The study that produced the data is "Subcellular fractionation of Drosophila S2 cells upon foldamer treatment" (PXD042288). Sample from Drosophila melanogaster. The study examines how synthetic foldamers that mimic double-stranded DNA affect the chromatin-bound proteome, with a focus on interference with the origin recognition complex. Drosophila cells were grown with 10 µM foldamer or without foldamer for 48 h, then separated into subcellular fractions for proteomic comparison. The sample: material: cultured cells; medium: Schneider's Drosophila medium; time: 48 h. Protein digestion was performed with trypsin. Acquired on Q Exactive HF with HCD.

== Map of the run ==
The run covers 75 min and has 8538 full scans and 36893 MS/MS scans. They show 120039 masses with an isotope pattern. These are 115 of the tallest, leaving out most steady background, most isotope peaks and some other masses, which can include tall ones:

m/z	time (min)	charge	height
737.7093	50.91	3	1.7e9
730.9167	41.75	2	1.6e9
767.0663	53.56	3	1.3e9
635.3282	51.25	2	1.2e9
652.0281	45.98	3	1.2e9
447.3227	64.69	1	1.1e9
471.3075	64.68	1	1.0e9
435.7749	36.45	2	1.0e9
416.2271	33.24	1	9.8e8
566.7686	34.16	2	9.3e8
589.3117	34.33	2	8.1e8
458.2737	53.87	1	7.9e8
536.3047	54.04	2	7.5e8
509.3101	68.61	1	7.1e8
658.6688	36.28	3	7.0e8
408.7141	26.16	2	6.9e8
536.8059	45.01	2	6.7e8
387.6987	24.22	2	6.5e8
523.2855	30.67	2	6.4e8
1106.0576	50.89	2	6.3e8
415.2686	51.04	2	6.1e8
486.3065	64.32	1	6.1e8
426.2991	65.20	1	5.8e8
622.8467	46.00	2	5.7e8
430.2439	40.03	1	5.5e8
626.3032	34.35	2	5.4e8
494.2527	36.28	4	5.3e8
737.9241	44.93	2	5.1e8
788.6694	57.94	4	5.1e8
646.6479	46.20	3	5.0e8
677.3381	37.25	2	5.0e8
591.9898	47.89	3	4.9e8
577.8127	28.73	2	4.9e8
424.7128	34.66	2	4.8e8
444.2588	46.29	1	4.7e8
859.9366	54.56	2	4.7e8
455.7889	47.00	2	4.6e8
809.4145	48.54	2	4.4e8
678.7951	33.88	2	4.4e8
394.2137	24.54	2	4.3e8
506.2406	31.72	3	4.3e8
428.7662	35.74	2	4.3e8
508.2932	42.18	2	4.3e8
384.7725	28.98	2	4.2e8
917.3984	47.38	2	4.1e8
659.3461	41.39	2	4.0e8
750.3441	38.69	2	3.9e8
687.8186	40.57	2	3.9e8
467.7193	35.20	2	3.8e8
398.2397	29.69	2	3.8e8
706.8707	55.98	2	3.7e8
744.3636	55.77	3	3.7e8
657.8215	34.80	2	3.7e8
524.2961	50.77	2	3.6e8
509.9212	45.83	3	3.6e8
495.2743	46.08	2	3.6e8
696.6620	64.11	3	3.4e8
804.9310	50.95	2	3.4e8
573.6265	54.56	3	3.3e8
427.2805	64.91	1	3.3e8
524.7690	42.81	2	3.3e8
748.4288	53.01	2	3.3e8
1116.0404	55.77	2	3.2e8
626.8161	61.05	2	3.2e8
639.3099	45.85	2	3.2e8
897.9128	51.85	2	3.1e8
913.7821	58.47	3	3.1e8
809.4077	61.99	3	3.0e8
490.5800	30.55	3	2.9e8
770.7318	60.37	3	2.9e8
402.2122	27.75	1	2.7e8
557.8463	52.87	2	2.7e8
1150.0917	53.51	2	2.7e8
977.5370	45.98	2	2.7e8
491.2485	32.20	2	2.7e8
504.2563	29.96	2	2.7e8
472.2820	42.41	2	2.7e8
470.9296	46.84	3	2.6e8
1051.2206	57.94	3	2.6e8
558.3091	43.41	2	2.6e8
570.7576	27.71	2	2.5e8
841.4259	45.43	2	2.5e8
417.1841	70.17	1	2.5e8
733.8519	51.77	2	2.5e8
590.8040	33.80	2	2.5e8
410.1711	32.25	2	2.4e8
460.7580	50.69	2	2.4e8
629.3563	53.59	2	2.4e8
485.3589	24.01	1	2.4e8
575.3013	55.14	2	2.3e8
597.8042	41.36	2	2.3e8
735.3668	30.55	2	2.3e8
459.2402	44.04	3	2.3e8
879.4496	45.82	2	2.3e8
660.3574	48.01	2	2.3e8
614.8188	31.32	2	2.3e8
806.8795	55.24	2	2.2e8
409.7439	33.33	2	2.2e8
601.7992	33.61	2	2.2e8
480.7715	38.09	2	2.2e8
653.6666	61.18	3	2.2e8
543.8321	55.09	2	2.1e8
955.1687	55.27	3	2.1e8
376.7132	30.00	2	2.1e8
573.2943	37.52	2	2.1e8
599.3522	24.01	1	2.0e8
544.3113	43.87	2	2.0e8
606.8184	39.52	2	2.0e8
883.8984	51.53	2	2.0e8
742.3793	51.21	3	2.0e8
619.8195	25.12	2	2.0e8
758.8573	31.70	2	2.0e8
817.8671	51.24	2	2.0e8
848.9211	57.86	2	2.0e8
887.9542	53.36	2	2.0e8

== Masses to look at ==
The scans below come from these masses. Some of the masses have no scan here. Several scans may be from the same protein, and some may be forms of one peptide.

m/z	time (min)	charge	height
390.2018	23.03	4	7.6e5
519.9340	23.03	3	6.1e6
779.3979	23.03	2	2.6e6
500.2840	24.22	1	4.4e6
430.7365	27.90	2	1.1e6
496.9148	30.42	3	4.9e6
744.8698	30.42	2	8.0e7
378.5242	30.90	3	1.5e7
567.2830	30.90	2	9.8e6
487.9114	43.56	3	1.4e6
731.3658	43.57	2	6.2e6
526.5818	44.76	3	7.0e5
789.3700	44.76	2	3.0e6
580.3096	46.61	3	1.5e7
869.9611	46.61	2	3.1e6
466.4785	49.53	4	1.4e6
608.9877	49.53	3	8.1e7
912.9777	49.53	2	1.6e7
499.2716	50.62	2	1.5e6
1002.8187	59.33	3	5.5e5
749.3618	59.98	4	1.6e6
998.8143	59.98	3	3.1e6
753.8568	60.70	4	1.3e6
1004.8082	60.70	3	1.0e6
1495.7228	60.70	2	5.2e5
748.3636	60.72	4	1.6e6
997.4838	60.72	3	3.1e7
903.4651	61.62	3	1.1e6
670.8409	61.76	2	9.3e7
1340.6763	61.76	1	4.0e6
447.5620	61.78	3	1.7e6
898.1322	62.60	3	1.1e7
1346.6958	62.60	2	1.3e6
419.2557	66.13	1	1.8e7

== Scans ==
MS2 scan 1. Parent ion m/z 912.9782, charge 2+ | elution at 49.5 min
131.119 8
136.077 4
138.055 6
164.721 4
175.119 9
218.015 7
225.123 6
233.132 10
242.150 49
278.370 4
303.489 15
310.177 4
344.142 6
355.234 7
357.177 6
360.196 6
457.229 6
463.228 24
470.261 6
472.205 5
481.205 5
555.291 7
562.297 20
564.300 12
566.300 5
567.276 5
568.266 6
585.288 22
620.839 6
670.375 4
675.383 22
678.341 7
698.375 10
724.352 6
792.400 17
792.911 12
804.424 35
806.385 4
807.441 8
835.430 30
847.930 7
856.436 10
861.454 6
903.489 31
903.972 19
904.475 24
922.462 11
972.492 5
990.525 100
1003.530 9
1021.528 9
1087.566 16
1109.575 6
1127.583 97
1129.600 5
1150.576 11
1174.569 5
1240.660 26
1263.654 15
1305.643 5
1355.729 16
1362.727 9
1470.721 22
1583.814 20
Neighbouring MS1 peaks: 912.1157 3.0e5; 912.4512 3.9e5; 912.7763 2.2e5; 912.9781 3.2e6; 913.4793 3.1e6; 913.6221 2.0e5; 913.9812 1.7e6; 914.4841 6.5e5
Identified fragments:
y(1) +R	175.12
y(5)	463.23
y(6) +V	562.30
y(7) +I	675.38
y(8) +E	804.42
y(9) +V	903.49
y(10) +S	990.53
y(11) +H	1127.58
y(11)²⁺	564.30
y(12) +I	1240.66
y(12)²⁺	620.84
y(13)²⁺ +D	678.34
y(14) +D	1470.72
y(15) +L	1583.81
y(15)²⁺	792.40
y(16)²⁺ +Q	856.44
b(2) +LQ	242.15
b(3) +L	355.23
b(4) +D	470.26
b(5) +D	585.29
b(6) +I	698.38
b(7) +H	835.43
b(8) +S	922.46
b(9) +V	1021.53
b(10) +E	1150.58
b(11) +I	1263.65
b(12) +V	1362.73
y(11)-H2O	1109.58
y(11)-H2O²⁺	555.29
y(16)-NH3²⁺	847.93
b(2)-NH3	225.12
b(5)-H2O	567.28
b(5)-NH3	568.27
b(9)-H2O	1003.53
a(6)	670.38
a(7)	807.44
parent-H2O²⁺	903.97
parent-NH3²⁺	904.48
internal QLD	357.18
internal LDDI	457.23
internal QLDD	472.21
internal DDIH	481.21
Call: LQLDDIHSVEIVGGSSR 99%

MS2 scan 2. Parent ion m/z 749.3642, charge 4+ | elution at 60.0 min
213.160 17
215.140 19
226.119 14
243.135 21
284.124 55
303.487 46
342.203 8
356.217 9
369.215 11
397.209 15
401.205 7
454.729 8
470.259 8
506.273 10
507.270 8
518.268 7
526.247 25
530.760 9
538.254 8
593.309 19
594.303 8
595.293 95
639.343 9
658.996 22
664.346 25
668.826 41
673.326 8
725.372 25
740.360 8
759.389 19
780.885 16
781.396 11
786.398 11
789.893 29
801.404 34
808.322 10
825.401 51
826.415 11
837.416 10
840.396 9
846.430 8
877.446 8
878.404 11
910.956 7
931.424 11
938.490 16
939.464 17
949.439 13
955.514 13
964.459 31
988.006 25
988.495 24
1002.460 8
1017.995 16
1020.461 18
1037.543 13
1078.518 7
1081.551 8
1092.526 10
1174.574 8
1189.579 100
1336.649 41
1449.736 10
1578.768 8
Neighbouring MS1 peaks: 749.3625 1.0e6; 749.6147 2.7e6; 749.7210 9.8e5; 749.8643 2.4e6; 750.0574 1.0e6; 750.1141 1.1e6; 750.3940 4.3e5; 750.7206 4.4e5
Identified fragments:
y(4)	506.27
y(5) +S	593.31
y(6) +A	664.35
y(7) +H	801.40
y(7)²⁺	401.21
y(8) +Y	964.46
y(9) +Q	1092.53
y(10) +P	1189.58
y(10)²⁺	595.29
y(11) +F	1336.65
y(11)²⁺	668.83
y(12) +I	1449.74
y(12)²⁺	725.37
y(13) +E	1578.77
y(13)²⁺	789.89
y(14)²⁺ +I	846.43
y(15)²⁺ +E	910.96
y(16)²⁺ +G	939.46
y(17)²⁺ +P	988.01
y(17)³⁺	659.00
b(2) +VL	213.16
b(4) +W[Trp->Kynurenin]D	518.27
b(8)	878.40
b(9) +A	949.44
b(10) +A	1020.46
y(9)-NH3²⁺	538.25
y(13)-H2O²⁺	780.89
y(14)-H2O²⁺	837.42
b(9)-H2O	931.42
b(10)-H2O	1002.46
internal EI-CO	215.14
internal PQ	226.12
internal EI	243.14
internal PGE	284.12
internal IEI	356.22
internal PGEI	397.21
Call: VLW[Trp->Kynurenin]DSEGSAAPGEIEIFPQYHASPFSR 85%; else something unlisted 15%

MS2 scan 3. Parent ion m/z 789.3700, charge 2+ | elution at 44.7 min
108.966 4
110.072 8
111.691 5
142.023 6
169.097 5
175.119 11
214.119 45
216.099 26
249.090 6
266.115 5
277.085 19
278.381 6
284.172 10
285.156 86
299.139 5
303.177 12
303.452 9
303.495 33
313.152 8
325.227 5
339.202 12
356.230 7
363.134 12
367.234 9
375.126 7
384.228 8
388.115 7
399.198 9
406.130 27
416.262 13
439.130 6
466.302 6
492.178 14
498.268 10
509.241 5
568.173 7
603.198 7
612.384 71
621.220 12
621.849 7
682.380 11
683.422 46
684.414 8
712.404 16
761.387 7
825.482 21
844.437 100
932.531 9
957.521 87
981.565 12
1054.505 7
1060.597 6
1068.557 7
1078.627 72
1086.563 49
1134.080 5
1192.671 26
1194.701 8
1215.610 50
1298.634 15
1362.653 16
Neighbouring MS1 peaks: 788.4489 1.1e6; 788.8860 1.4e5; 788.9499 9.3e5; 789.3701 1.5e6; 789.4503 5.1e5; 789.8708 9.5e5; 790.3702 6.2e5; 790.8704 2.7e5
Identified fragments:
y(1) +R	175.12
y(2) +Q	303.18
y(3) +L	416.26
y(5) +PV	612.38
y(6) +A	683.42
y(7) +C[+58.0055]	844.44
y(8) +L	957.52
y(9) +E	1086.56
y(10) +E	1215.61
y(11) +M[+15.9949]	1362.65
b(2) +SQ	216.10
b(3) +M[+15.9949]	363.13
b(4) +E	492.18
b(5) +E	621.22
y(9)-H2O	1068.56
internal AP	169.10
internal M[+15.9949]E-CO	249.09
internal M[+15.9949]E	277.09
internal M[+15.9949]EE	406.13
Call: SQM[+15.9949]EELC[+58.0055]APVLQR 90%
Likely also present: VNAVNPGVIVTDIHK, charge 2, m/z 788.45; its peaks: b(2) 214.12, y(2) 284.17, b(3) 285.16, b(4) 384.23, b(5) 498.27, y(6) 712.40, y(7) 825.48, y(10) 1078.63, y(11) 1192.67

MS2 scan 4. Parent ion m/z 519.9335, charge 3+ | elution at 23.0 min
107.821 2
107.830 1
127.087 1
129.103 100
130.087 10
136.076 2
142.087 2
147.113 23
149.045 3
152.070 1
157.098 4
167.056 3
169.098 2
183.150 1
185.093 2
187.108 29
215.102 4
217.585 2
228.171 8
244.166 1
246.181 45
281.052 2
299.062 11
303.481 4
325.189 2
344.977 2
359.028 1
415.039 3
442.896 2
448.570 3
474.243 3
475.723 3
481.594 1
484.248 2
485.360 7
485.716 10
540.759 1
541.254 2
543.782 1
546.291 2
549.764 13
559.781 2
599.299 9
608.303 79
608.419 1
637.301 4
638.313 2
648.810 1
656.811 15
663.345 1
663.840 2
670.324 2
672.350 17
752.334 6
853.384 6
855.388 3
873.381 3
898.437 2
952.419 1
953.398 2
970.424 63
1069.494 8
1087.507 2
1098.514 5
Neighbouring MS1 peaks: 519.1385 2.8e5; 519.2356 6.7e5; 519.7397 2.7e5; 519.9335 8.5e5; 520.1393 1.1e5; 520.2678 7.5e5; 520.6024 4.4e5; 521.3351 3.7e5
Identified fragments:
y(1) +K	147.11
y(2) +V	246.18
y(5) +GQD	546.29
y(10)²⁺	559.78
y(11)²⁺ +P	608.30
y(12)²⁺ +K	672.35
y(12)³⁺	448.57
y(13)³⁺ +V	481.59
b(2) +DV	215.10
b(11)²⁺	599.30
b(12)²⁺ +D	656.81
y(1)-H2O	129.10
y(1)-NH3	130.09
y(2)-H2O	228.17
y(12)-H2O²⁺	663.35
y(12)-NH3²⁺	663.84
b(3)-H2O	325.19
a(2)	187.11
Call: DVKPTERGEGQDVK 99%
Likely also present: SPTDYNGQR, charge 2, m/z 519.24; its peaks: b(2) 185.09, y(4) 474.24, y(5) 637.30, y(6) 752.33, y(7) 853.38

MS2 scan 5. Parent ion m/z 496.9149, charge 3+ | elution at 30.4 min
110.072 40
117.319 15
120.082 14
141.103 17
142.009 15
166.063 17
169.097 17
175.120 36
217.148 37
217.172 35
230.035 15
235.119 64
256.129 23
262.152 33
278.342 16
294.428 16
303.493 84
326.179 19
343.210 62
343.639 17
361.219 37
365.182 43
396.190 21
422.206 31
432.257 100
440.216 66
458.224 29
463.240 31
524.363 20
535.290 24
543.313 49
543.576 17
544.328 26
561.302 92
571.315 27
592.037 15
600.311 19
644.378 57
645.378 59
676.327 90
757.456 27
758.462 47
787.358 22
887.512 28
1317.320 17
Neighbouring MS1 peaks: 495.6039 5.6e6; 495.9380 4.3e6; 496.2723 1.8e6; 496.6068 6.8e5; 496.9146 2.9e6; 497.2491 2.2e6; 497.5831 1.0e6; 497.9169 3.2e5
Identified fragments:
y(1) +R	175.12
y(2) +S	262.15
y(3) +V	361.22
y(4) +A	432.26
y(5) +E	561.30
y(6) +D	676.33
b(2) +PA	169.10
b(3) +S	256.13
b(5) +TT	458.22
b(6) +L	571.32
y(3)-H2O	343.21
y(7)-NH3	787.36
b(5)-H2O	440.22
a(2)	141.10
a(6)	543.31
Call: PASTTLNQDEAVSR 99%

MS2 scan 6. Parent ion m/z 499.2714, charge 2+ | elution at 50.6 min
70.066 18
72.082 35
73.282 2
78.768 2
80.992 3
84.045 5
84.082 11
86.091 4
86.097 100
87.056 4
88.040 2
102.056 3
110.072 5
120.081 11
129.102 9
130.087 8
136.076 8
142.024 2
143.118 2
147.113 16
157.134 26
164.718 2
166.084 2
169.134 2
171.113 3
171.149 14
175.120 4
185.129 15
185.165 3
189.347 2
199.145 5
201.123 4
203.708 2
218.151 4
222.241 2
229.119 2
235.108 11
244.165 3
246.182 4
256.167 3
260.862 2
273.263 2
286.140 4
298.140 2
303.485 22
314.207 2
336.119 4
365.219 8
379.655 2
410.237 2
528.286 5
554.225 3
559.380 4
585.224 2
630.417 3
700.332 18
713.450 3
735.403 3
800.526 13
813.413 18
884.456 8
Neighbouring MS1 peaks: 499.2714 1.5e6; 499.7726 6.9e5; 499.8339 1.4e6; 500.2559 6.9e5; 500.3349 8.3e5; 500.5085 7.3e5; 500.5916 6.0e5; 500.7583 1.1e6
Identified fragments:
y(1) +K	147.11
y(2) +A	218.15
y(3) +F	365.22
y(4) +Y	528.29
y(6) +GD	700.33
y(7) +L	813.41
y(8) +A	884.46
b(2) +LA	185.13
y(1)-H2O	129.10
y(1)-NH3	130.09
y(2)-NH3	201.12
a(2)	157.13
internal LG-CO	143.12
internal LG	171.11
internal LGD	286.14
internal GDY	336.12
immonium K-NH3	84.08
immonium L/I	86.10
immonium D	88.04
immonium F	120.08
immonium Y	136.08
Call: LALGDYFAK 99%

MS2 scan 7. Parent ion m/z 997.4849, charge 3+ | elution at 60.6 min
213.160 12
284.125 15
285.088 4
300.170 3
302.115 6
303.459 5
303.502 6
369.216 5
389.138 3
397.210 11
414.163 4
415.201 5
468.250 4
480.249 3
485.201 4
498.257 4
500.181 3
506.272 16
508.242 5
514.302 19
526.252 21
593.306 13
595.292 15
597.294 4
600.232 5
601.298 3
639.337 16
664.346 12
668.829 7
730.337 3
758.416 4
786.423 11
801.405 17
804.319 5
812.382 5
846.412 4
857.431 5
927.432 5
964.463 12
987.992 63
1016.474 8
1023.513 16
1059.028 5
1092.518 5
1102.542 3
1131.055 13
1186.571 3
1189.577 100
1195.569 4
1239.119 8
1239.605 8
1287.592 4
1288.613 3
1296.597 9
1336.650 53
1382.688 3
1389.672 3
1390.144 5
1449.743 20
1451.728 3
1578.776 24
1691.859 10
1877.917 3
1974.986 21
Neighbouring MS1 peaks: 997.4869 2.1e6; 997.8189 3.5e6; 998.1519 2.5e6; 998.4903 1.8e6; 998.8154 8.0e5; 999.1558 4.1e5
Compared with scan 2, this peptide measures about 3.99 Da lighter. The peaks in common include that scan's y(9), y(10), y(10)²⁺, y(11), y(11)²⁺, y(12), y(13) and y(17)²⁺. Moved by the same mass: scan 2's b(10) to 1016.47.
Identified fragments:
y(4)	506.27
y(5) +S	593.31
y(6) +A	664.35
y(7) +H	801.41
y(8) +Y	964.46
y(9) +Q	1092.52
y(10) +P	1189.58
y(10)²⁺	595.29
y(11) +F	1336.65
y(11)²⁺	668.83
y(12) +I	1449.74
y(13) +E	1578.78
y(14) +I	1691.86
y(16) +GE	1877.92
y(17) +P	1974.99
y(17)²⁺	987.99
y(18)²⁺ +A	1023.51
y(19)²⁺ +A	1059.03
y(20)²⁺ +S	1102.54
y(21)²⁺ +G	1131.06
y(22)²⁺ +E	1195.57
y(24)²⁺ +DS	1296.60
b(2) +VL	213.16
b(5) +WDS	601.30
b(6) +E	730.34
b(10)	1016.47
y(22)-H2O²⁺	1186.57
y(24)-H2O²⁺	1287.59
b(9)-H2O	927.43
internal PGE	284.13
internal LW	300.17
internal WD	302.12
internal PGEI	397.21
internal LWD	415.20
internal PGEIE	526.25
internal PGEIEI	639.34
Call: VLWDSEGSAAPGEIEIFPQYHASPFSR 99%

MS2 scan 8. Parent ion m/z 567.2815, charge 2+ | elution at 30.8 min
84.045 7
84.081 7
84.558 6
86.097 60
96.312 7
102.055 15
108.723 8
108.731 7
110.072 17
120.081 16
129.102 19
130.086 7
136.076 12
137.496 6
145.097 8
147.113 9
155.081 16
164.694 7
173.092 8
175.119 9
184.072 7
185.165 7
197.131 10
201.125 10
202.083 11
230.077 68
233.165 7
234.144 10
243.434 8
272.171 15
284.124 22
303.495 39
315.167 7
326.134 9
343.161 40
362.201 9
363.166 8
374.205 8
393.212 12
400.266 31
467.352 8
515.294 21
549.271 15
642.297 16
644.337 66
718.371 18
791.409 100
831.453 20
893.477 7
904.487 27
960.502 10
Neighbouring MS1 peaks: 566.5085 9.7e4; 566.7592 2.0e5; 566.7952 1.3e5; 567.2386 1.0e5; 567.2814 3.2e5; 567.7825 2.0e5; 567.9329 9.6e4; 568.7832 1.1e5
Identified fragments:
y(1) +R	175.12
y(2) +P	272.17
y(3) +K	400.27
y(4) +D	515.29
y(5) +E	644.34
y(6) +F	791.41
y(7) +L	904.49
b(2) +ND	230.08
b(3) +L	343.16
b(3)-NH3	326.13
a(2)	202.08
a(3)	315.17
immonium E-H2O	84.05
immonium K-NH3	84.08
immonium L/I	86.10
immonium E	102.06
immonium F	120.08
Call: NDLFEDKPR 99%

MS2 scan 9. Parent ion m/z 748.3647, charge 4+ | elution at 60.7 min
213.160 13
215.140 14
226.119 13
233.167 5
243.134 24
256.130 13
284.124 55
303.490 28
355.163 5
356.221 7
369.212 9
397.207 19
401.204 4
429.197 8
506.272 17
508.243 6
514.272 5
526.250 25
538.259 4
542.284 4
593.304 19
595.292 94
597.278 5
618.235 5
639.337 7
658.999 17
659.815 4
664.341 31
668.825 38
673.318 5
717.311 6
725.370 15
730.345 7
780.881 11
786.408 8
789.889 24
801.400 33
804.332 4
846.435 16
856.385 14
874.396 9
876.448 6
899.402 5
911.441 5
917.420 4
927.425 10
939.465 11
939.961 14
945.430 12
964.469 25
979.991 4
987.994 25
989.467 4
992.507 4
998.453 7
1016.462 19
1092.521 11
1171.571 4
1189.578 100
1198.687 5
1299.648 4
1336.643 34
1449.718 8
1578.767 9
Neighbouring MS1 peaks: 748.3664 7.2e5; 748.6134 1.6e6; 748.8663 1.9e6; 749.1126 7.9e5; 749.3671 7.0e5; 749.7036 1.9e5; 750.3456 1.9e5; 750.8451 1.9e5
The same neutral mass as scan 7, in a different charge state and at about the same time. Shared peaks include scan 7's y(9), y(10), y(10)²⁺, y(11), y(11)²⁺, y(12), y(13) and y(17)²⁺.
Identified fragments:
y(4)	506.27
y(5) +S	593.30
y(6) +A	664.34
y(7) +H	801.40
y(7)²⁺	401.20
y(8) +Y	964.47
y(9) +Q	1092.52
y(10) +P	1189.58
y(10)²⁺	595.29
y(11) +F	1336.64
y(11)²⁺	668.83
y(12) +I	1449.72
y(12)²⁺	725.37
y(13) +E	1578.77
y(13)²⁺	789.89
y(14)²⁺ +I	846.44
y(16)²⁺ +GE	939.47
y(17)²⁺ +P	987.99
y(17)³⁺	659.00
b(2) +VL	213.16
b(4) +WD	514.27
b(6) +SE	730.35
b(8) +GS	874.40
b(9) +A	945.43
b(10) +A	1016.46
y(10)-H2O	1171.57
y(11)-H2O²⁺	659.82
y(13)-H2O²⁺	780.88
b(8)-H2O	856.39
b(9)-H2O	927.43
b(10)-H2O	998.45
internal EI-CO	215.14
internal PQ	226.12
internal EI	243.13
internal ASP	256.13
internal PGE	284.12
internal APGE	355.16
internal IEI	356.22
internal PGEI	397.21
internal GEIE	429.20
internal PGEIE	526.25
internal PQYHA	597.28
internal PGEIEI	639.34
y(16)²⁺ 13C	939.96
Call: VLWDSEGSAAPGEIEIFPQYHASPFSR 99%

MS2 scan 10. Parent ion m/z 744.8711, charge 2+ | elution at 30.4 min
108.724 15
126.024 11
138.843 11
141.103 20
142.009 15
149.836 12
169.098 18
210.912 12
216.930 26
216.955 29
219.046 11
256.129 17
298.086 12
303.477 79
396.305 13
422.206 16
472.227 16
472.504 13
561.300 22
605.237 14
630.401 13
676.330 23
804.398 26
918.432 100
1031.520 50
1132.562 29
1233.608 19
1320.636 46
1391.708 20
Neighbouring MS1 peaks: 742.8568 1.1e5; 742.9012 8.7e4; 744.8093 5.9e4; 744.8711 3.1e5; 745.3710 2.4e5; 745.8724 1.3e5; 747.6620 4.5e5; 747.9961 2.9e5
The same neutral mass as scan 5, in a different charge state and at about the same time. The peaks in common include that scan's b(2), b(3), y(5) and y(6).
Identified fragments:
y(5)	561.30
y(6) +D	676.33
y(7) +Q	804.40
y(8) +N	918.43
y(9) +L	1031.52
y(10) +T	1132.56
y(11) +T	1233.61
y(12) +S	1320.64
b(2) +PA	169.10
b(3) +S	256.13
a(2)	141.10
Call: PASTTLNQDEAVSR 99%

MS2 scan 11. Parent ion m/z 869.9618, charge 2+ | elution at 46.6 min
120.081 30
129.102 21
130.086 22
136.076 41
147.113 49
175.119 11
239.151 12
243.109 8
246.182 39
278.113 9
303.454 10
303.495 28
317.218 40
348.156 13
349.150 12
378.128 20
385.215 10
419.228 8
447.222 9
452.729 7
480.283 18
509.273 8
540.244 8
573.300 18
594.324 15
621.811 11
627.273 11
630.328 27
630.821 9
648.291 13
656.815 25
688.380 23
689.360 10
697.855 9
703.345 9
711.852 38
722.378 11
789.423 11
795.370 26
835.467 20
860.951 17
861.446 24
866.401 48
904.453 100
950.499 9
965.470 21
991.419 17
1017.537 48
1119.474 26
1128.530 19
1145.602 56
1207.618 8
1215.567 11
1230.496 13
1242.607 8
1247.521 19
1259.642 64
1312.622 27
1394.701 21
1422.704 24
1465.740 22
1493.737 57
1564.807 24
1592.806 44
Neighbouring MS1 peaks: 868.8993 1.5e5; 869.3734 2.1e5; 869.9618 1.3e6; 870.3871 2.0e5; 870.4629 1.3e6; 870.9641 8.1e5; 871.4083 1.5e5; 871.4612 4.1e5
Identified fragments:
y(1) +K	147.11
y(2) +V	246.18
y(3) +A	317.22
y(4) +Y	480.28
y(5) +N	594.32
y(6) +Q	722.38
y(7) +I	835.47
y(8) +D	950.50
y(11) +GVT	1207.62
b(3) +VRE	385.22
b(6) +FGV	688.38
b(7) +T	789.42
b(8) +D	904.45
b(8)²⁺	452.73
b(9) +I	1017.54
b(9)²⁺	509.27
b(10) +Q	1145.60
b(10)²⁺	573.30
b(11) +N	1259.64
b(11)²⁺	630.33
b(12) +Y	1422.70
b(12)²⁺	711.85
b(13) +A	1493.74
b(14) +V	1592.81
y(1)-H2O	129.10
y(1)-NH3	130.09
y(13)-H2O	1465.74
b(2)-NH3	239.15
b(11)-NH3	1242.61
b(11)-NH3²⁺	621.81
b(12)-NH3²⁺	703.35
a(12)	1394.70
a(14)	1564.81
parent-H2O²⁺	860.95
parent-NH3²⁺	861.45
internal QN	243.11
internal NY	278.11
internal NYA	349.15
immonium F	120.08
immonium Y	136.08
Call: VREFGVTDIQNYAVK 99%
Likely also present: DDFLQQNSYSSYDR, charge 2, m/z 869.37; its peaks: y(1) 175.12, b(3) 378.13, y(4) 540.24, y(5) 627.27, y(8) 991.42, y(9) 1119.47, y(10) 1247.52

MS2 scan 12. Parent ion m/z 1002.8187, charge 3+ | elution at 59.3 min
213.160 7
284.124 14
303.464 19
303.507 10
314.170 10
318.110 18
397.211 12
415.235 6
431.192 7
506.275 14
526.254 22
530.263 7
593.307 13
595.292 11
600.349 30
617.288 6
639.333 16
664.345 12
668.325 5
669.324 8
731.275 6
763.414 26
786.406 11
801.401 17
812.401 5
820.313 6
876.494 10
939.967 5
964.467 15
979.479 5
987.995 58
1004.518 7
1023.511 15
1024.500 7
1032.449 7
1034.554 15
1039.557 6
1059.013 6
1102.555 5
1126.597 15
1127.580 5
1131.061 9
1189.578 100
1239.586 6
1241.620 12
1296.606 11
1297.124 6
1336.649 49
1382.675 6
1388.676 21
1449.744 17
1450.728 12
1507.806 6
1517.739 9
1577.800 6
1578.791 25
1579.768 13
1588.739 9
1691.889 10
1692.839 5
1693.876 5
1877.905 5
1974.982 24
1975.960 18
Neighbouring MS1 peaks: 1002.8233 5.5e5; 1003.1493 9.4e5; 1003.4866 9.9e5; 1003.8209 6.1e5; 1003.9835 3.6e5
Against scan 7, this peptide measures about 16.00 Da heavier. Shared peaks include that scan's y(13), y(16), y(17), y(17)²⁺, y(18)²⁺, y(20)²⁺, y(21)²⁺ and y(24)²⁺. Moved by the same mass: that scan's b(5) to 617.29.
Identified fragments:
y(4)	506.28
y(5) +S	593.31
y(6) +A	664.35
y(7) +H	801.40
y(8) +Y	964.47
y(10) +PQ	1189.58
y(10)²⁺	595.29
y(11) +F	1336.65
y(12) +I	1449.74
y(13) +E	1578.79
y(16) +GEI	1877.91
y(17) +P	1974.98
y(17)²⁺	988.00
y(18)²⁺ +A	1023.51
y(20)²⁺ +SA	1102.56
y(21)²⁺ +G	1131.06
y(24)²⁺ +DSE	1296.61
b(2) +VL	213.16
b(3) +W[Oxidation]	415.24
b(4) +D	530.26
b(5) +S	617.29
y(17)-NH3²⁺	979.48
internal PGE	284.12
internal W[Oxidation]D	318.11
internal PGEI	397.21
internal LW[Oxidation]D	431.19
internal PGEIE	526.25
internal PGEIEI	639.33
Call: VLW[Oxidation]DSEGSAAPGEIEIFPQYHASPFSR 90%

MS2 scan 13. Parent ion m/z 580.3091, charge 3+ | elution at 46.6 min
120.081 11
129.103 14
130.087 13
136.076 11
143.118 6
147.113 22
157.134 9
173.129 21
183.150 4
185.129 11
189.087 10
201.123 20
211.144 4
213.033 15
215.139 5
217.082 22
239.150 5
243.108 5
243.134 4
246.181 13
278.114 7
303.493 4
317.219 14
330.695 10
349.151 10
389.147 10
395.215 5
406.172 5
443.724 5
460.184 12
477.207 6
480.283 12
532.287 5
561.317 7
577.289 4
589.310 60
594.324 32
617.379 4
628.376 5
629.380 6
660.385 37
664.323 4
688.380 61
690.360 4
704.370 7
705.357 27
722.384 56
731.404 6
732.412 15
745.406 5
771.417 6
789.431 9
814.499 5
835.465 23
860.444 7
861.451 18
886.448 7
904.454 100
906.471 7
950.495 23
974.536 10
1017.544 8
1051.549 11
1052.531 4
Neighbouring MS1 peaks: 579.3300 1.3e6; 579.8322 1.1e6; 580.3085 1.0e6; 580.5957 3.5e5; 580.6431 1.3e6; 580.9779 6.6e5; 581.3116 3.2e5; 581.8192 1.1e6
Same neutral mass as scan 11, in a different charge state and at about the same time. Recurring here: scan 11's y(1), y(2), y(3), y(4), y(5), y(6), y(7) and y(8).
Identified fragments:
y(1) +K	147.11
y(2) +V	246.18
y(3) +A	317.22
y(4) +Y	480.28
y(5) +N	594.32
y(6) +Q	722.38
y(7) +I	835.47
y(8) +D	950.50
y(9) +T	1051.55
b(4)	532.29
b(5) +G	589.31
b(6) +V	688.38
b(7) +T	789.43
b(7)²⁺	395.22
b(8) +D	904.45
b(9) +I	1017.54
y(1)-H2O	129.10
y(1)-NH3	130.09
y(6)-NH3	705.36
b(2)-NH3	239.15
b(7)-H2O	771.42
b(8)-H2O	886.45
b(8)-H2O²⁺	443.72
a(5)	561.32
a(6)	660.39
internal VT-CO	173.13
internal TD-CO	189.09
internal VT	201.12
internal TD	217.08
internal QN	243.11
internal NY	278.11
internal NYA	349.15
internal QNY	406.17
internal QNYA	477.21
immonium F	120.08
immonium Y	136.08
Call: VREFGVTDIQNYAVK 99%

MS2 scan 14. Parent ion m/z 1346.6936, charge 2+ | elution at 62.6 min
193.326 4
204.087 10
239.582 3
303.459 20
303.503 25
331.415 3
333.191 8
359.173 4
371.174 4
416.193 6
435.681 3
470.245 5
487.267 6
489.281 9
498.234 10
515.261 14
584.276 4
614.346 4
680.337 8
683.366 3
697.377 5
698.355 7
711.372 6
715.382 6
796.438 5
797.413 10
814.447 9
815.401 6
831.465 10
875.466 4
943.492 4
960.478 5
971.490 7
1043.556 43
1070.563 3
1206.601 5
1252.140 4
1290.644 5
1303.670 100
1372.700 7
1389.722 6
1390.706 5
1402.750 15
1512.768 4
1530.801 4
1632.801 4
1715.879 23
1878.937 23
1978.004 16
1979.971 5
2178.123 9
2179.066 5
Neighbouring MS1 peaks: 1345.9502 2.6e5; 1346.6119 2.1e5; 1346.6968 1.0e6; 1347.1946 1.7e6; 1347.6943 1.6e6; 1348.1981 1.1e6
Identified fragments:
y(2) +WK	333.19
y(4) +GV	489.28
y(7) +QTI	831.47
y(9) +PD	1043.56
y(10) +Y	1206.60
y(11) +P	1303.67
y(12) +V	1402.75
y(13) +Q	1530.80
y(15) +GQ	1715.88
y(16) +Y	1878.94
y(17) +V	1978.00
y(19) +SI	2178.12
b(4)	416.19
b(5) +V	515.26
b(7) +SI	715.38
b(8) +V	814.45
b(12)	1290.64
b(13) +V	1389.72
y(13)-H2O	1512.77
b(5)-NH3	498.23
b(6)-H2O	584.28
b(7)-H2O	697.38
b(7)-NH3	698.36
b(8)-H2O	796.44
b(8)-NH3	797.41
b(9)-NH3	960.48
b(13)-NH3	1372.70
b(15)-NH3	1632.80
a(5)	487.27
internal PFN	359.17
Call: GPFNVSIVYGQQVPYPDQTIGVWK 99%

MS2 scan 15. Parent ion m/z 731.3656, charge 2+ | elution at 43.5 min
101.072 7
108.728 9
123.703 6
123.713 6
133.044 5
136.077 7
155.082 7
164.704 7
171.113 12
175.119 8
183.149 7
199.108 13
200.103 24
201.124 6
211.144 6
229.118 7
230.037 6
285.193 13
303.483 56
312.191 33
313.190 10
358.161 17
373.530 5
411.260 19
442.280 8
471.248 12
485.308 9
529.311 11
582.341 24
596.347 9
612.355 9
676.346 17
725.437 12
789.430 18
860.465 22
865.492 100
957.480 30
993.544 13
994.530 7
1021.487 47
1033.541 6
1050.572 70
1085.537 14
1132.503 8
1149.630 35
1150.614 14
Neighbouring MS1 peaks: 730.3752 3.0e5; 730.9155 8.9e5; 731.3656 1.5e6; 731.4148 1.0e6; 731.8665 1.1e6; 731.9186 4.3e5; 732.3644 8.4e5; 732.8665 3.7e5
Identified fragments:
y(1) +R	175.12
y(4) +PAV	442.28
y(5) +S	529.31
y(6) +M[+15.9949]	676.35
y(7) +I	789.43
y(8) +A	860.47
y(9) +C[+58.0055]	1021.49
b(3) +GAA	200.10
b(4) +L	313.19
y(7)-CH4SO	725.44
y(9)-CH4SO	957.48
y(10)-CH4SO	1085.54
y(10)-NH3	1132.50
a(2)	101.07
a(4)	285.19
Call: GAALQC[+58.0055]AIM[+15.9949]SPAVR 90%

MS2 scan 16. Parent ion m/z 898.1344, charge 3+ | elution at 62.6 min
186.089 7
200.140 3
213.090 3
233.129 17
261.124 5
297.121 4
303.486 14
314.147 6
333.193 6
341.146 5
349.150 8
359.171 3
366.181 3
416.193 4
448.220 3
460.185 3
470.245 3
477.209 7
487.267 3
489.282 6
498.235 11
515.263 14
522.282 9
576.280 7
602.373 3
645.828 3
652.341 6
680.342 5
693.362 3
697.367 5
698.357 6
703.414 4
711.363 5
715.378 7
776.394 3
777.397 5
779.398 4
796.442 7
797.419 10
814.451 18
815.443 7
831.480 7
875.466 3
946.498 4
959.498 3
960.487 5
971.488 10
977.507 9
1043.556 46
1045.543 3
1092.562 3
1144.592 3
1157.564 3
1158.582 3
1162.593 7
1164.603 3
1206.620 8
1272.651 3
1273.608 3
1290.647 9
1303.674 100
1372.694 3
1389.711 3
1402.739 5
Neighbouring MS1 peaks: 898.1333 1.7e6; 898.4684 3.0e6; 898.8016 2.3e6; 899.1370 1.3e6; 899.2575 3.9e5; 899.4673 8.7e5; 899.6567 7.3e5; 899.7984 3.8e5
The same neutral mass as scan 14, at another charge and at about the same time. The peaks in common include that scan's b(13), y(2), y(4), y(7), y(9), y(10), y(11) and y(12).
Identified fragments:
y(2) +WK	333.19
y(4) +GV	489.28
y(5) +I	602.37
y(6) +T	703.41
y(7) +Q	831.48
y(8) +D	946.50
y(9) +P	1043.56
y(9)²⁺	522.28
y(10) +Y	1206.62
y(11) +P	1303.67
y(11)²⁺	652.34
y(12) +V	1402.74
b(4)	416.19
b(5) +V	515.26
b(7) +SI	715.38
b(8) +V	814.45
b(9) +Y	977.51
b(11) +GQ	1162.59
b(12) +Q	1290.65
b(13) +V	1389.71
y(12)-NH3²⁺	693.36
b(5)-NH3	498.24
b(7)-H2O	697.37
b(7)-NH3	698.36
b(8)-H2O	796.44
b(8)-NH3	797.42
b(9)-H2O	959.50
b(9)-NH3	960.49
b(11)-H2O	1144.59
b(12)-H2O	1272.65
b(12)-NH3	1273.61
b(13)-NH3	1372.69
a(5)	487.27
internal GQ	186.09
internal PD	213.09
internal PY-CO	233.13
internal PY	261.12
internal GQQ	314.15
internal PDQ	341.15
internal YGQ	349.15
internal PFN	359.17
internal FNVS	448.22
internal YGQQ	477.21
Call: GPFNVSIVYGQQVPYPDQTIGVWK 99%

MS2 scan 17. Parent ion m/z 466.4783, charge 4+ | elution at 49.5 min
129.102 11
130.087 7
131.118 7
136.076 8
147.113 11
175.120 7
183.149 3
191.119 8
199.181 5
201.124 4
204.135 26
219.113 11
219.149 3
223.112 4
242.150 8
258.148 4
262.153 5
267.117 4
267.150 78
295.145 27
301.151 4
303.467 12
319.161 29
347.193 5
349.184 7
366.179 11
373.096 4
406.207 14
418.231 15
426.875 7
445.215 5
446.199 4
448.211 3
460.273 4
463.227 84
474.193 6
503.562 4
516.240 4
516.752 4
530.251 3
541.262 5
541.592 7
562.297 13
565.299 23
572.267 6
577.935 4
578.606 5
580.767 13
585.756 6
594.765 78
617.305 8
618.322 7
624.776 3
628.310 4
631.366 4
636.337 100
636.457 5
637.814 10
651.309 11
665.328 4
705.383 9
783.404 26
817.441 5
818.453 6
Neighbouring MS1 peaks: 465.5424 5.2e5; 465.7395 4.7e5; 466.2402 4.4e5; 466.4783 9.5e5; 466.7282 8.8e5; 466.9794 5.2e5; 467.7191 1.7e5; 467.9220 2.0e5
Relative to scan 1, the neutral mass is about 37.94 Da heavier. The peaks in common include that scan's b(2), y(1), y(5) and y(6).
Identified fragments:
y(1) +R	175.12
y(2) +S	262.15
y(3) +S	349.18
y(4) +G	406.21
y(5) +G	463.23
y(6) +V	562.30
y(14)³⁺	503.56
y(15)³⁺ +L	541.26
b(2) +LQ	242.15
b(9)²⁺	530.25
b(10)²⁺ +E	594.77
b(11)²⁺ +I	651.31
y(5)-H2O	445.22
y(5)-NH3	446.20
y(5)-H2O²⁺	223.11
b(10)-H2O²⁺	585.76
internal VGGS	301.15
internal DIH	366.18
y(15)³⁺ 13C	541.59
Call: LQLDDIHSVEIVGGSSR with a calcium ion in place of two protons (+37.947 Da) (unlocalised) 90%

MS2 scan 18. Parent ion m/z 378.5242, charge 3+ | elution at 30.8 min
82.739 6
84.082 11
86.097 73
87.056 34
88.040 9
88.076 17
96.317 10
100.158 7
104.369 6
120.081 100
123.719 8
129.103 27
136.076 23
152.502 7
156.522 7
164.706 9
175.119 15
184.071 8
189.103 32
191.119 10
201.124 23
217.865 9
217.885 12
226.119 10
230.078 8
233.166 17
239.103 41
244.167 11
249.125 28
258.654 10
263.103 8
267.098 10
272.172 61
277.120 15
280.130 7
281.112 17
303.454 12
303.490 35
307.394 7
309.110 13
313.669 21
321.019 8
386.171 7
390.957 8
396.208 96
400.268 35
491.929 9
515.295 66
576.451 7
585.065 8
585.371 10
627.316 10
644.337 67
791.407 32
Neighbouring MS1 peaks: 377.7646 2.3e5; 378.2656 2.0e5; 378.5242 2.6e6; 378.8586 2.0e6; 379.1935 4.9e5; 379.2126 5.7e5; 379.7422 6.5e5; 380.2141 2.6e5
The same neutral mass as scan 8, in a different charge state and at about the same time. Recurring here: that scan's b(2), y(1), y(2), y(3), y(4), y(5) and y(6).
Identified fragments:
y(1) +R	175.12
y(2) +P	272.17
y(3) +K	400.27
y(4) +D	515.30
y(5) +E	644.34
y(6) +F	791.41
y(6)²⁺	396.21
b(2) +ND	230.08
y(5)-NH3	627.32
y(5)-H2O²⁺	313.67
a(1)	87.06
internal FE-CO	249.13
internal FE	277.12
immonium K-NH3	84.08
immonium L/I	86.10
immonium D	88.04
immonium F	120.08
Call: NDLFEDKPR 99%

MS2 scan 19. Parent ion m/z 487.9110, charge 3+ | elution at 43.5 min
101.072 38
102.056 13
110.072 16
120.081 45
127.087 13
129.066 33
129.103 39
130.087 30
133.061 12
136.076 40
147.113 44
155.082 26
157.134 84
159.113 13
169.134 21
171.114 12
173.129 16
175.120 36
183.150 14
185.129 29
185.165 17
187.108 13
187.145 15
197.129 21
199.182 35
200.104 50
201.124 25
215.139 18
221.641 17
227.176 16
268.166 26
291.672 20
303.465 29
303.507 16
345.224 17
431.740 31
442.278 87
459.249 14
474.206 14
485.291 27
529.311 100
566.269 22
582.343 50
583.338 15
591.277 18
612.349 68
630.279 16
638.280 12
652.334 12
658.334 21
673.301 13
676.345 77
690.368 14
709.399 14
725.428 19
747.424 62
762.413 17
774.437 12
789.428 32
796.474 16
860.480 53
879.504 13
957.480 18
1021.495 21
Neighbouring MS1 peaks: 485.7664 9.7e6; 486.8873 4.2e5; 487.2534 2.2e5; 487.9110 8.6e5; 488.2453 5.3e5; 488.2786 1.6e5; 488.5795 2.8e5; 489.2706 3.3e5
Same neutral mass as scan 15, at another charge and at about the same time. Recurring here: scan 15's b(3), y(1), y(4), y(5), y(6), y(7), y(8) and y(9).
Identified fragments:
y(1) +R	175.12
y(3) +AV	345.22
y(4) +P	442.28
y(4)²⁺	221.64
y(5) +S	529.31
y(6) +M[+15.9949]	676.35
y(7) +I	789.43
y(8) +A	860.48
y(9) +C[+58.0055]	1021.50
b(2) +GA	129.07
b(3) +A	200.10
b(7)	673.30
y(6)-CH4SO	612.35
y(6)-H2O	658.33
y(7)-CH4SO	725.43
y(8)-CH4SO	796.47
y(9)-CH4SO	957.48
y(10)-H2O²⁺	566.27
a(2)	101.07
internal PAV	268.17
internal ALQC[+58.0055]	474.21
Call: GAALQC[+58.0055]AIM[+15.9949]SPAVR 90%

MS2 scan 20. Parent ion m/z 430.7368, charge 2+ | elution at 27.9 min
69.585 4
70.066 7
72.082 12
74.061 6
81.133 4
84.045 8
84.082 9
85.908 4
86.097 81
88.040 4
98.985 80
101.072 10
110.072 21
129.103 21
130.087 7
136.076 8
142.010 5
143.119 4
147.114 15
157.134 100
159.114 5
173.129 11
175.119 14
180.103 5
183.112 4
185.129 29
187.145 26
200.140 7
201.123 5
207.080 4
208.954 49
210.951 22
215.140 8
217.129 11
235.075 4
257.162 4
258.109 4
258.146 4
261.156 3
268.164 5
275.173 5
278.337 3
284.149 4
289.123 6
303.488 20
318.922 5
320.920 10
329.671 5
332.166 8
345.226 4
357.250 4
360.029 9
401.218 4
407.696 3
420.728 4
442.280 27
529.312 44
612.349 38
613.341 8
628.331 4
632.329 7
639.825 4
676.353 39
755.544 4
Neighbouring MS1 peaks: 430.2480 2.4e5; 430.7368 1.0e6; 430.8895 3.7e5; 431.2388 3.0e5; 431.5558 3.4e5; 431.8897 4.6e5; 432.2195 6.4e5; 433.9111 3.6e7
Relative to scan 19, the neutral mass is about 601.25 Da lighter. Shared peaks include scan 19's y(1), y(3), y(4), y(5) and y(6).
Identified fragments:
y(1) +R	175.12
y(3) +AV	345.23
y(4) +P	442.28
y(5) +S	529.31
y(6) +M[Oxidation]	676.35
b(2) +AI	185.13
b(3) +M[Oxidation]	332.17
y(2)-NH3	257.16
y(6)-CH4SO	612.35
y(6)-H2O²⁺	329.67
b(3)-CH4SO	268.16
a(2)	157.13
internal M[Oxidation]S-CO	207.08
internal M[Oxidation]S	235.08
immonium P	70.07
immonium V	72.08
immonium L/I	86.10
Call: AIM[Oxidation]SPAVR 99%

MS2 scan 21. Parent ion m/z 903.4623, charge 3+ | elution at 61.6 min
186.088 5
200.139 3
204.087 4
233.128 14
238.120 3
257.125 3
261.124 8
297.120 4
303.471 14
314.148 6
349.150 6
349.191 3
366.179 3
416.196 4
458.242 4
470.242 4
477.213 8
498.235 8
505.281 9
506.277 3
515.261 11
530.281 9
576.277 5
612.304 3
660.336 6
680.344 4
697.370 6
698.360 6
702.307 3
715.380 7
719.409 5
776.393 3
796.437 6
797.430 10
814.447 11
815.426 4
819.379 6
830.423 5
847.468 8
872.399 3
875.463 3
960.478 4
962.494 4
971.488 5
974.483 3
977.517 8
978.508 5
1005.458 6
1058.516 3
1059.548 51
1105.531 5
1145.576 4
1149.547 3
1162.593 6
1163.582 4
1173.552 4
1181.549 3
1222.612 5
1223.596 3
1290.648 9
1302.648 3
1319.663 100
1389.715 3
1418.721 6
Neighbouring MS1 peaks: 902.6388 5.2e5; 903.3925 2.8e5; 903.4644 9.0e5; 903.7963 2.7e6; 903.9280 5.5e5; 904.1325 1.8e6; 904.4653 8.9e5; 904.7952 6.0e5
Against scan 16, this peptide measures about 15.98 Da heavier. Shared peaks include that scan's b(4), b(5), b(7), b(8), b(9), b(11), b(12) and b(13). Moved by the same mass, divided by the ion's charge: scan 16's y(6) to 719.41, y(7) to 847.47, y(8) to 962.49, y(9) to 1059.55, y(9)²⁺ to 530.28.
Identified fragments:
y(2) +W[Oxidation]K	349.19
y(4) +GV	505.28
y(6) +TI	719.41
y(7) +Q	847.47
y(8) +D	962.49
y(9) +P	1059.55
y(9)²⁺	530.28
y(10) +Y	1222.61
y(11) +P	1319.66
y(11)²⁺	660.34
y(12) +V	1418.72
b(4)	416.20
b(5) +V	515.26
b(7) +SI	715.38
b(8) +V	814.45
b(9) +Y	977.52
b(11) +GQ	1162.59
b(12) +Q	1290.65
b(13) +V	1389.72
y(11)-NH3	1302.65
b(5)-NH3	498.24
b(7)-H2O	697.37
b(7)-NH3	698.36
b(8)-H2O	796.44
b(8)-NH3	797.43
b(9)-NH3	960.48
b(11)-NH3	1145.58
internal GQ	186.09
internal PY-CO	233.13
internal QQ	257.13
internal PY	261.12
internal GQQ	314.15
internal YGQ	349.15
internal PFNV	458.24
internal YGQQ	477.21
internal PDQTIG	612.30
internal PYPDQT	702.31
Call: GPFNVSIVYGQQVPYPDQTIGVW[Oxidation]K 75%; else something unlisted 25%

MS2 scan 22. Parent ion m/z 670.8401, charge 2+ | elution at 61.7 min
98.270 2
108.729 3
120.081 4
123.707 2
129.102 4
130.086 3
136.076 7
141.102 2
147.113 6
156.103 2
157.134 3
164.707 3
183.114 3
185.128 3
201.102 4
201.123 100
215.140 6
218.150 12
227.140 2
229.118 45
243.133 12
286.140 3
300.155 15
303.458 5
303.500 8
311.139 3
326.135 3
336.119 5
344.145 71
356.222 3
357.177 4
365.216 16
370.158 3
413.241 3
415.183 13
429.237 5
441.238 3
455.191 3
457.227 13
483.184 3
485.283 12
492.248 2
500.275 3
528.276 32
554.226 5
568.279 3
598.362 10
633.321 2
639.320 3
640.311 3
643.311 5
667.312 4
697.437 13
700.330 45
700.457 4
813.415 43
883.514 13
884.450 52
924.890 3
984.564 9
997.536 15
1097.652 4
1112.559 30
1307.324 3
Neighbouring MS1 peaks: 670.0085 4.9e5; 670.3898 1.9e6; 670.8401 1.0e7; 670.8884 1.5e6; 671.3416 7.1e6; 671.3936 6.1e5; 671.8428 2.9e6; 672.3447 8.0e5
Relative to scan 6, the neutral mass is about 343.14 Da heavier. Shared peaks include that scan's y(1), y(2), y(3), y(6), y(7) and y(8).
Identified fragments:
y(1) +K	147.11
y(2) +A	218.15
y(3) +F	365.22
y(5) +DY	643.31
y(6) +G	700.33
y(7) +L	813.42
y(8) +A	884.45
y(9) +L	997.54
y(10) +D	1112.56
b(2) +DI	229.12
b(3) +D	344.15
b(4) +L	457.23
y(1)-H2O	129.10
y(1)-NH3	130.09
b(3)-H2O	326.14
a(2)	201.12
a(4)	429.24
internal LA-CO	157.13
internal LA	185.13
internal LGD	286.14
internal DLA	300.16
internal YF	311.14
internal GDY	336.12
internal ALGD	357.18
internal IDLA	413.24
internal GDYF	483.18
immonium F	120.08
immonium Y	136.08
Call: DIDLALGDYFAK 99%

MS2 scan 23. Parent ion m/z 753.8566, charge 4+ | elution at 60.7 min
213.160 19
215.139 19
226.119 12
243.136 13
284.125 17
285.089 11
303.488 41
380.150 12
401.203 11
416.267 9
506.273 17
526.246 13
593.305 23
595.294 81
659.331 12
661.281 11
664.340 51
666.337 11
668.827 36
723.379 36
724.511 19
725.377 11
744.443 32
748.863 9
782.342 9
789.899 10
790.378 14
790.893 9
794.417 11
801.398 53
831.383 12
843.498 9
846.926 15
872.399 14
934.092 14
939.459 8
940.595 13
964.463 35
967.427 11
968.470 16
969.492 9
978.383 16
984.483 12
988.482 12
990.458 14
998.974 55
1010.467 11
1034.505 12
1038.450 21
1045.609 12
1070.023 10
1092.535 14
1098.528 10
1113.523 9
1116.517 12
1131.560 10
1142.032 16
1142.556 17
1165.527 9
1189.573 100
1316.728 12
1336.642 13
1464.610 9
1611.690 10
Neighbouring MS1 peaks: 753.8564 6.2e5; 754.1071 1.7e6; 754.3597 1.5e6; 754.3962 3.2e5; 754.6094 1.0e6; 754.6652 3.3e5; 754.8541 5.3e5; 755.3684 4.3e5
Compared with scan 7, this peptide measures about 21.96 Da heavier. The peaks in common include scan 7's y(6), y(7), y(8), y(9), y(10), y(10)²⁺, y(11) and y(11)²⁺. Moved by the same mass, divided by the ion's charge: that scan's y(17)²⁺ to 998.97, y(18)²⁺ to 1034.51, y(19)²⁺ to 1070.02, y(21)²⁺ to 1142.03.
Identified fragments:
y(4)	506.27
y(5) +S	593.31
y(6) +A	664.34
y(7) +H	801.40
y(7)²⁺	401.20
y(8) +Y	964.46
y(9) +Q	1092.54
y(10) +P	1189.57
y(10)²⁺	595.29
y(11) +F	1336.64
y(11)²⁺	668.83
y(12)²⁺ +I	725.38
y(13)²⁺ +E	789.90
y(17)²⁺	998.97
y(18)²⁺ +A	1034.51
y(19)²⁺ +A	1070.02
y(21)²⁺ +GS	1142.03
y(25)³⁺	934.09
b(2) +VL	213.16
b(11)	1113.52
y(17)-NH3²⁺	990.46
internal IE-CO	215.14
internal PQ	226.12
internal IE	243.14
Call: VLWDSEGSAAPGEIEIFPQYHASPFSR, carrying a sodium ion in place of a proton (+21.982 Da) at an undetermined site 90%

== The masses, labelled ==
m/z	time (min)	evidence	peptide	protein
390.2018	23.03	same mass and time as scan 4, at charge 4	DVKPTERGEGQDVK	Hsp110
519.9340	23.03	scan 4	DVKPTERGEGQDVK	Hsp110
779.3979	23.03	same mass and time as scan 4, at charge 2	DVKPTERGEGQDVK	Hsp110
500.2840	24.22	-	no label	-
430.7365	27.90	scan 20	AIM[Oxidation]SPAVR	Hsp110
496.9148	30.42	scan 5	PASTTLNQDEAVSR	Hsp110
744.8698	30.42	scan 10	PASTTLNQDEAVSR	Hsp110
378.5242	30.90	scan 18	NDLFEDKPR	Hsp110
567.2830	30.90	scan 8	NDLFEDKPR	Hsp110
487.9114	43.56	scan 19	GAALQC[+58.0055]AIM[+15.9949]SPAVR	Hsp110
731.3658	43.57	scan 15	GAALQC[+58.0055]AIM[+15.9949]SPAVR	Hsp110
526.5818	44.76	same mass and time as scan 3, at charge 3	SQM[+15.9949]EELC[+58.0055]APVLQR	Hsp110
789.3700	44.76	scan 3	SQM[+15.9949]EELC[+58.0055]APVLQR	Hsp110
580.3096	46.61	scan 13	VREFGVTDIQNYAVK	Hsp110
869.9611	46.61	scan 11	VREFGVTDIQNYAVK	Hsp110
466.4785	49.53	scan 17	LQLDDIHSVEIVGGSSR and a calcium ion in place of two protons (+37.947 Da), position not fixed by the fragments	Hsp110
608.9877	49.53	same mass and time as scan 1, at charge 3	LQLDDIHSVEIVGGSSR	Hsp110
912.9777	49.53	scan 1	LQLDDIHSVEIVGGSSR	Hsp110
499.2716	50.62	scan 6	LALGDYFAK	Hsp110
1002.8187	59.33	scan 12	VLW[Oxidation]DSEGSAAPGEIEIFPQYHASPFSR	Hsp110
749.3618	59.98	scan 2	VLW[Trp->Kynurenin]DSEGSAAPGEIEIFPQYHASPFSR	Hsp110
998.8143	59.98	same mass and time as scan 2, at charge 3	VLW[Trp->Kynurenin]DSEGSAAPGEIEIFPQYHASPFSR	Hsp110
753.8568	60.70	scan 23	VLWDSEGSAAPGEIEIFPQYHASPFSR + a sodium ion in place of a proton (+21.982 Da) (site open)	Hsp110
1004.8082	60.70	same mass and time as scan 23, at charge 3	VLWDSEGSAAPGEIEIFPQYHASPFSR plus a sodium ion in place of a proton (+21.982 Da), site not determined	Hsp110
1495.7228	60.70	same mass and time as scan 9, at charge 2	VLWDSEGSAAPGEIEIFPQYHASPFSR	Hsp110
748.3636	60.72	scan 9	VLWDSEGSAAPGEIEIFPQYHASPFSR	Hsp110
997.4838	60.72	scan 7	VLWDSEGSAAPGEIEIFPQYHASPFSR	Hsp110
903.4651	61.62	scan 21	GPFNVSIVYGQQVPYPDQTIGVW[Oxidation]K (uncertain)	Hsp110, if the peptide is right
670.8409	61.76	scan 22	DIDLALGDYFAK	Hsp110
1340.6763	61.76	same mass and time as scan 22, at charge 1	DIDLALGDYFAK	Hsp110
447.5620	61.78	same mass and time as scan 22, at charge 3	DIDLALGDYFAK	Hsp110
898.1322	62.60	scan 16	GPFNVSIVYGQQVPYPDQTIGVWK	Hsp110
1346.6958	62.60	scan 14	GPFNVSIVYGQQVPYPDQTIGVWK	Hsp110
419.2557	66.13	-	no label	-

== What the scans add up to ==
- Scans 1, 2, 3, 4, 5, 6, 7, 8, 9, 10, 11, 12, 13, 14, 15, 16, 17, 18, 19, 20, 22 and 23: 12 peptides of Heatshock protein cognate 70Cb (Hsp110, Q9XZT5). These scans cover residues 186-194, 232-243, 301-313, 327-343, 358-427, 435-458 and 461-474 of its 804 residues. Scan 21 may belong here too.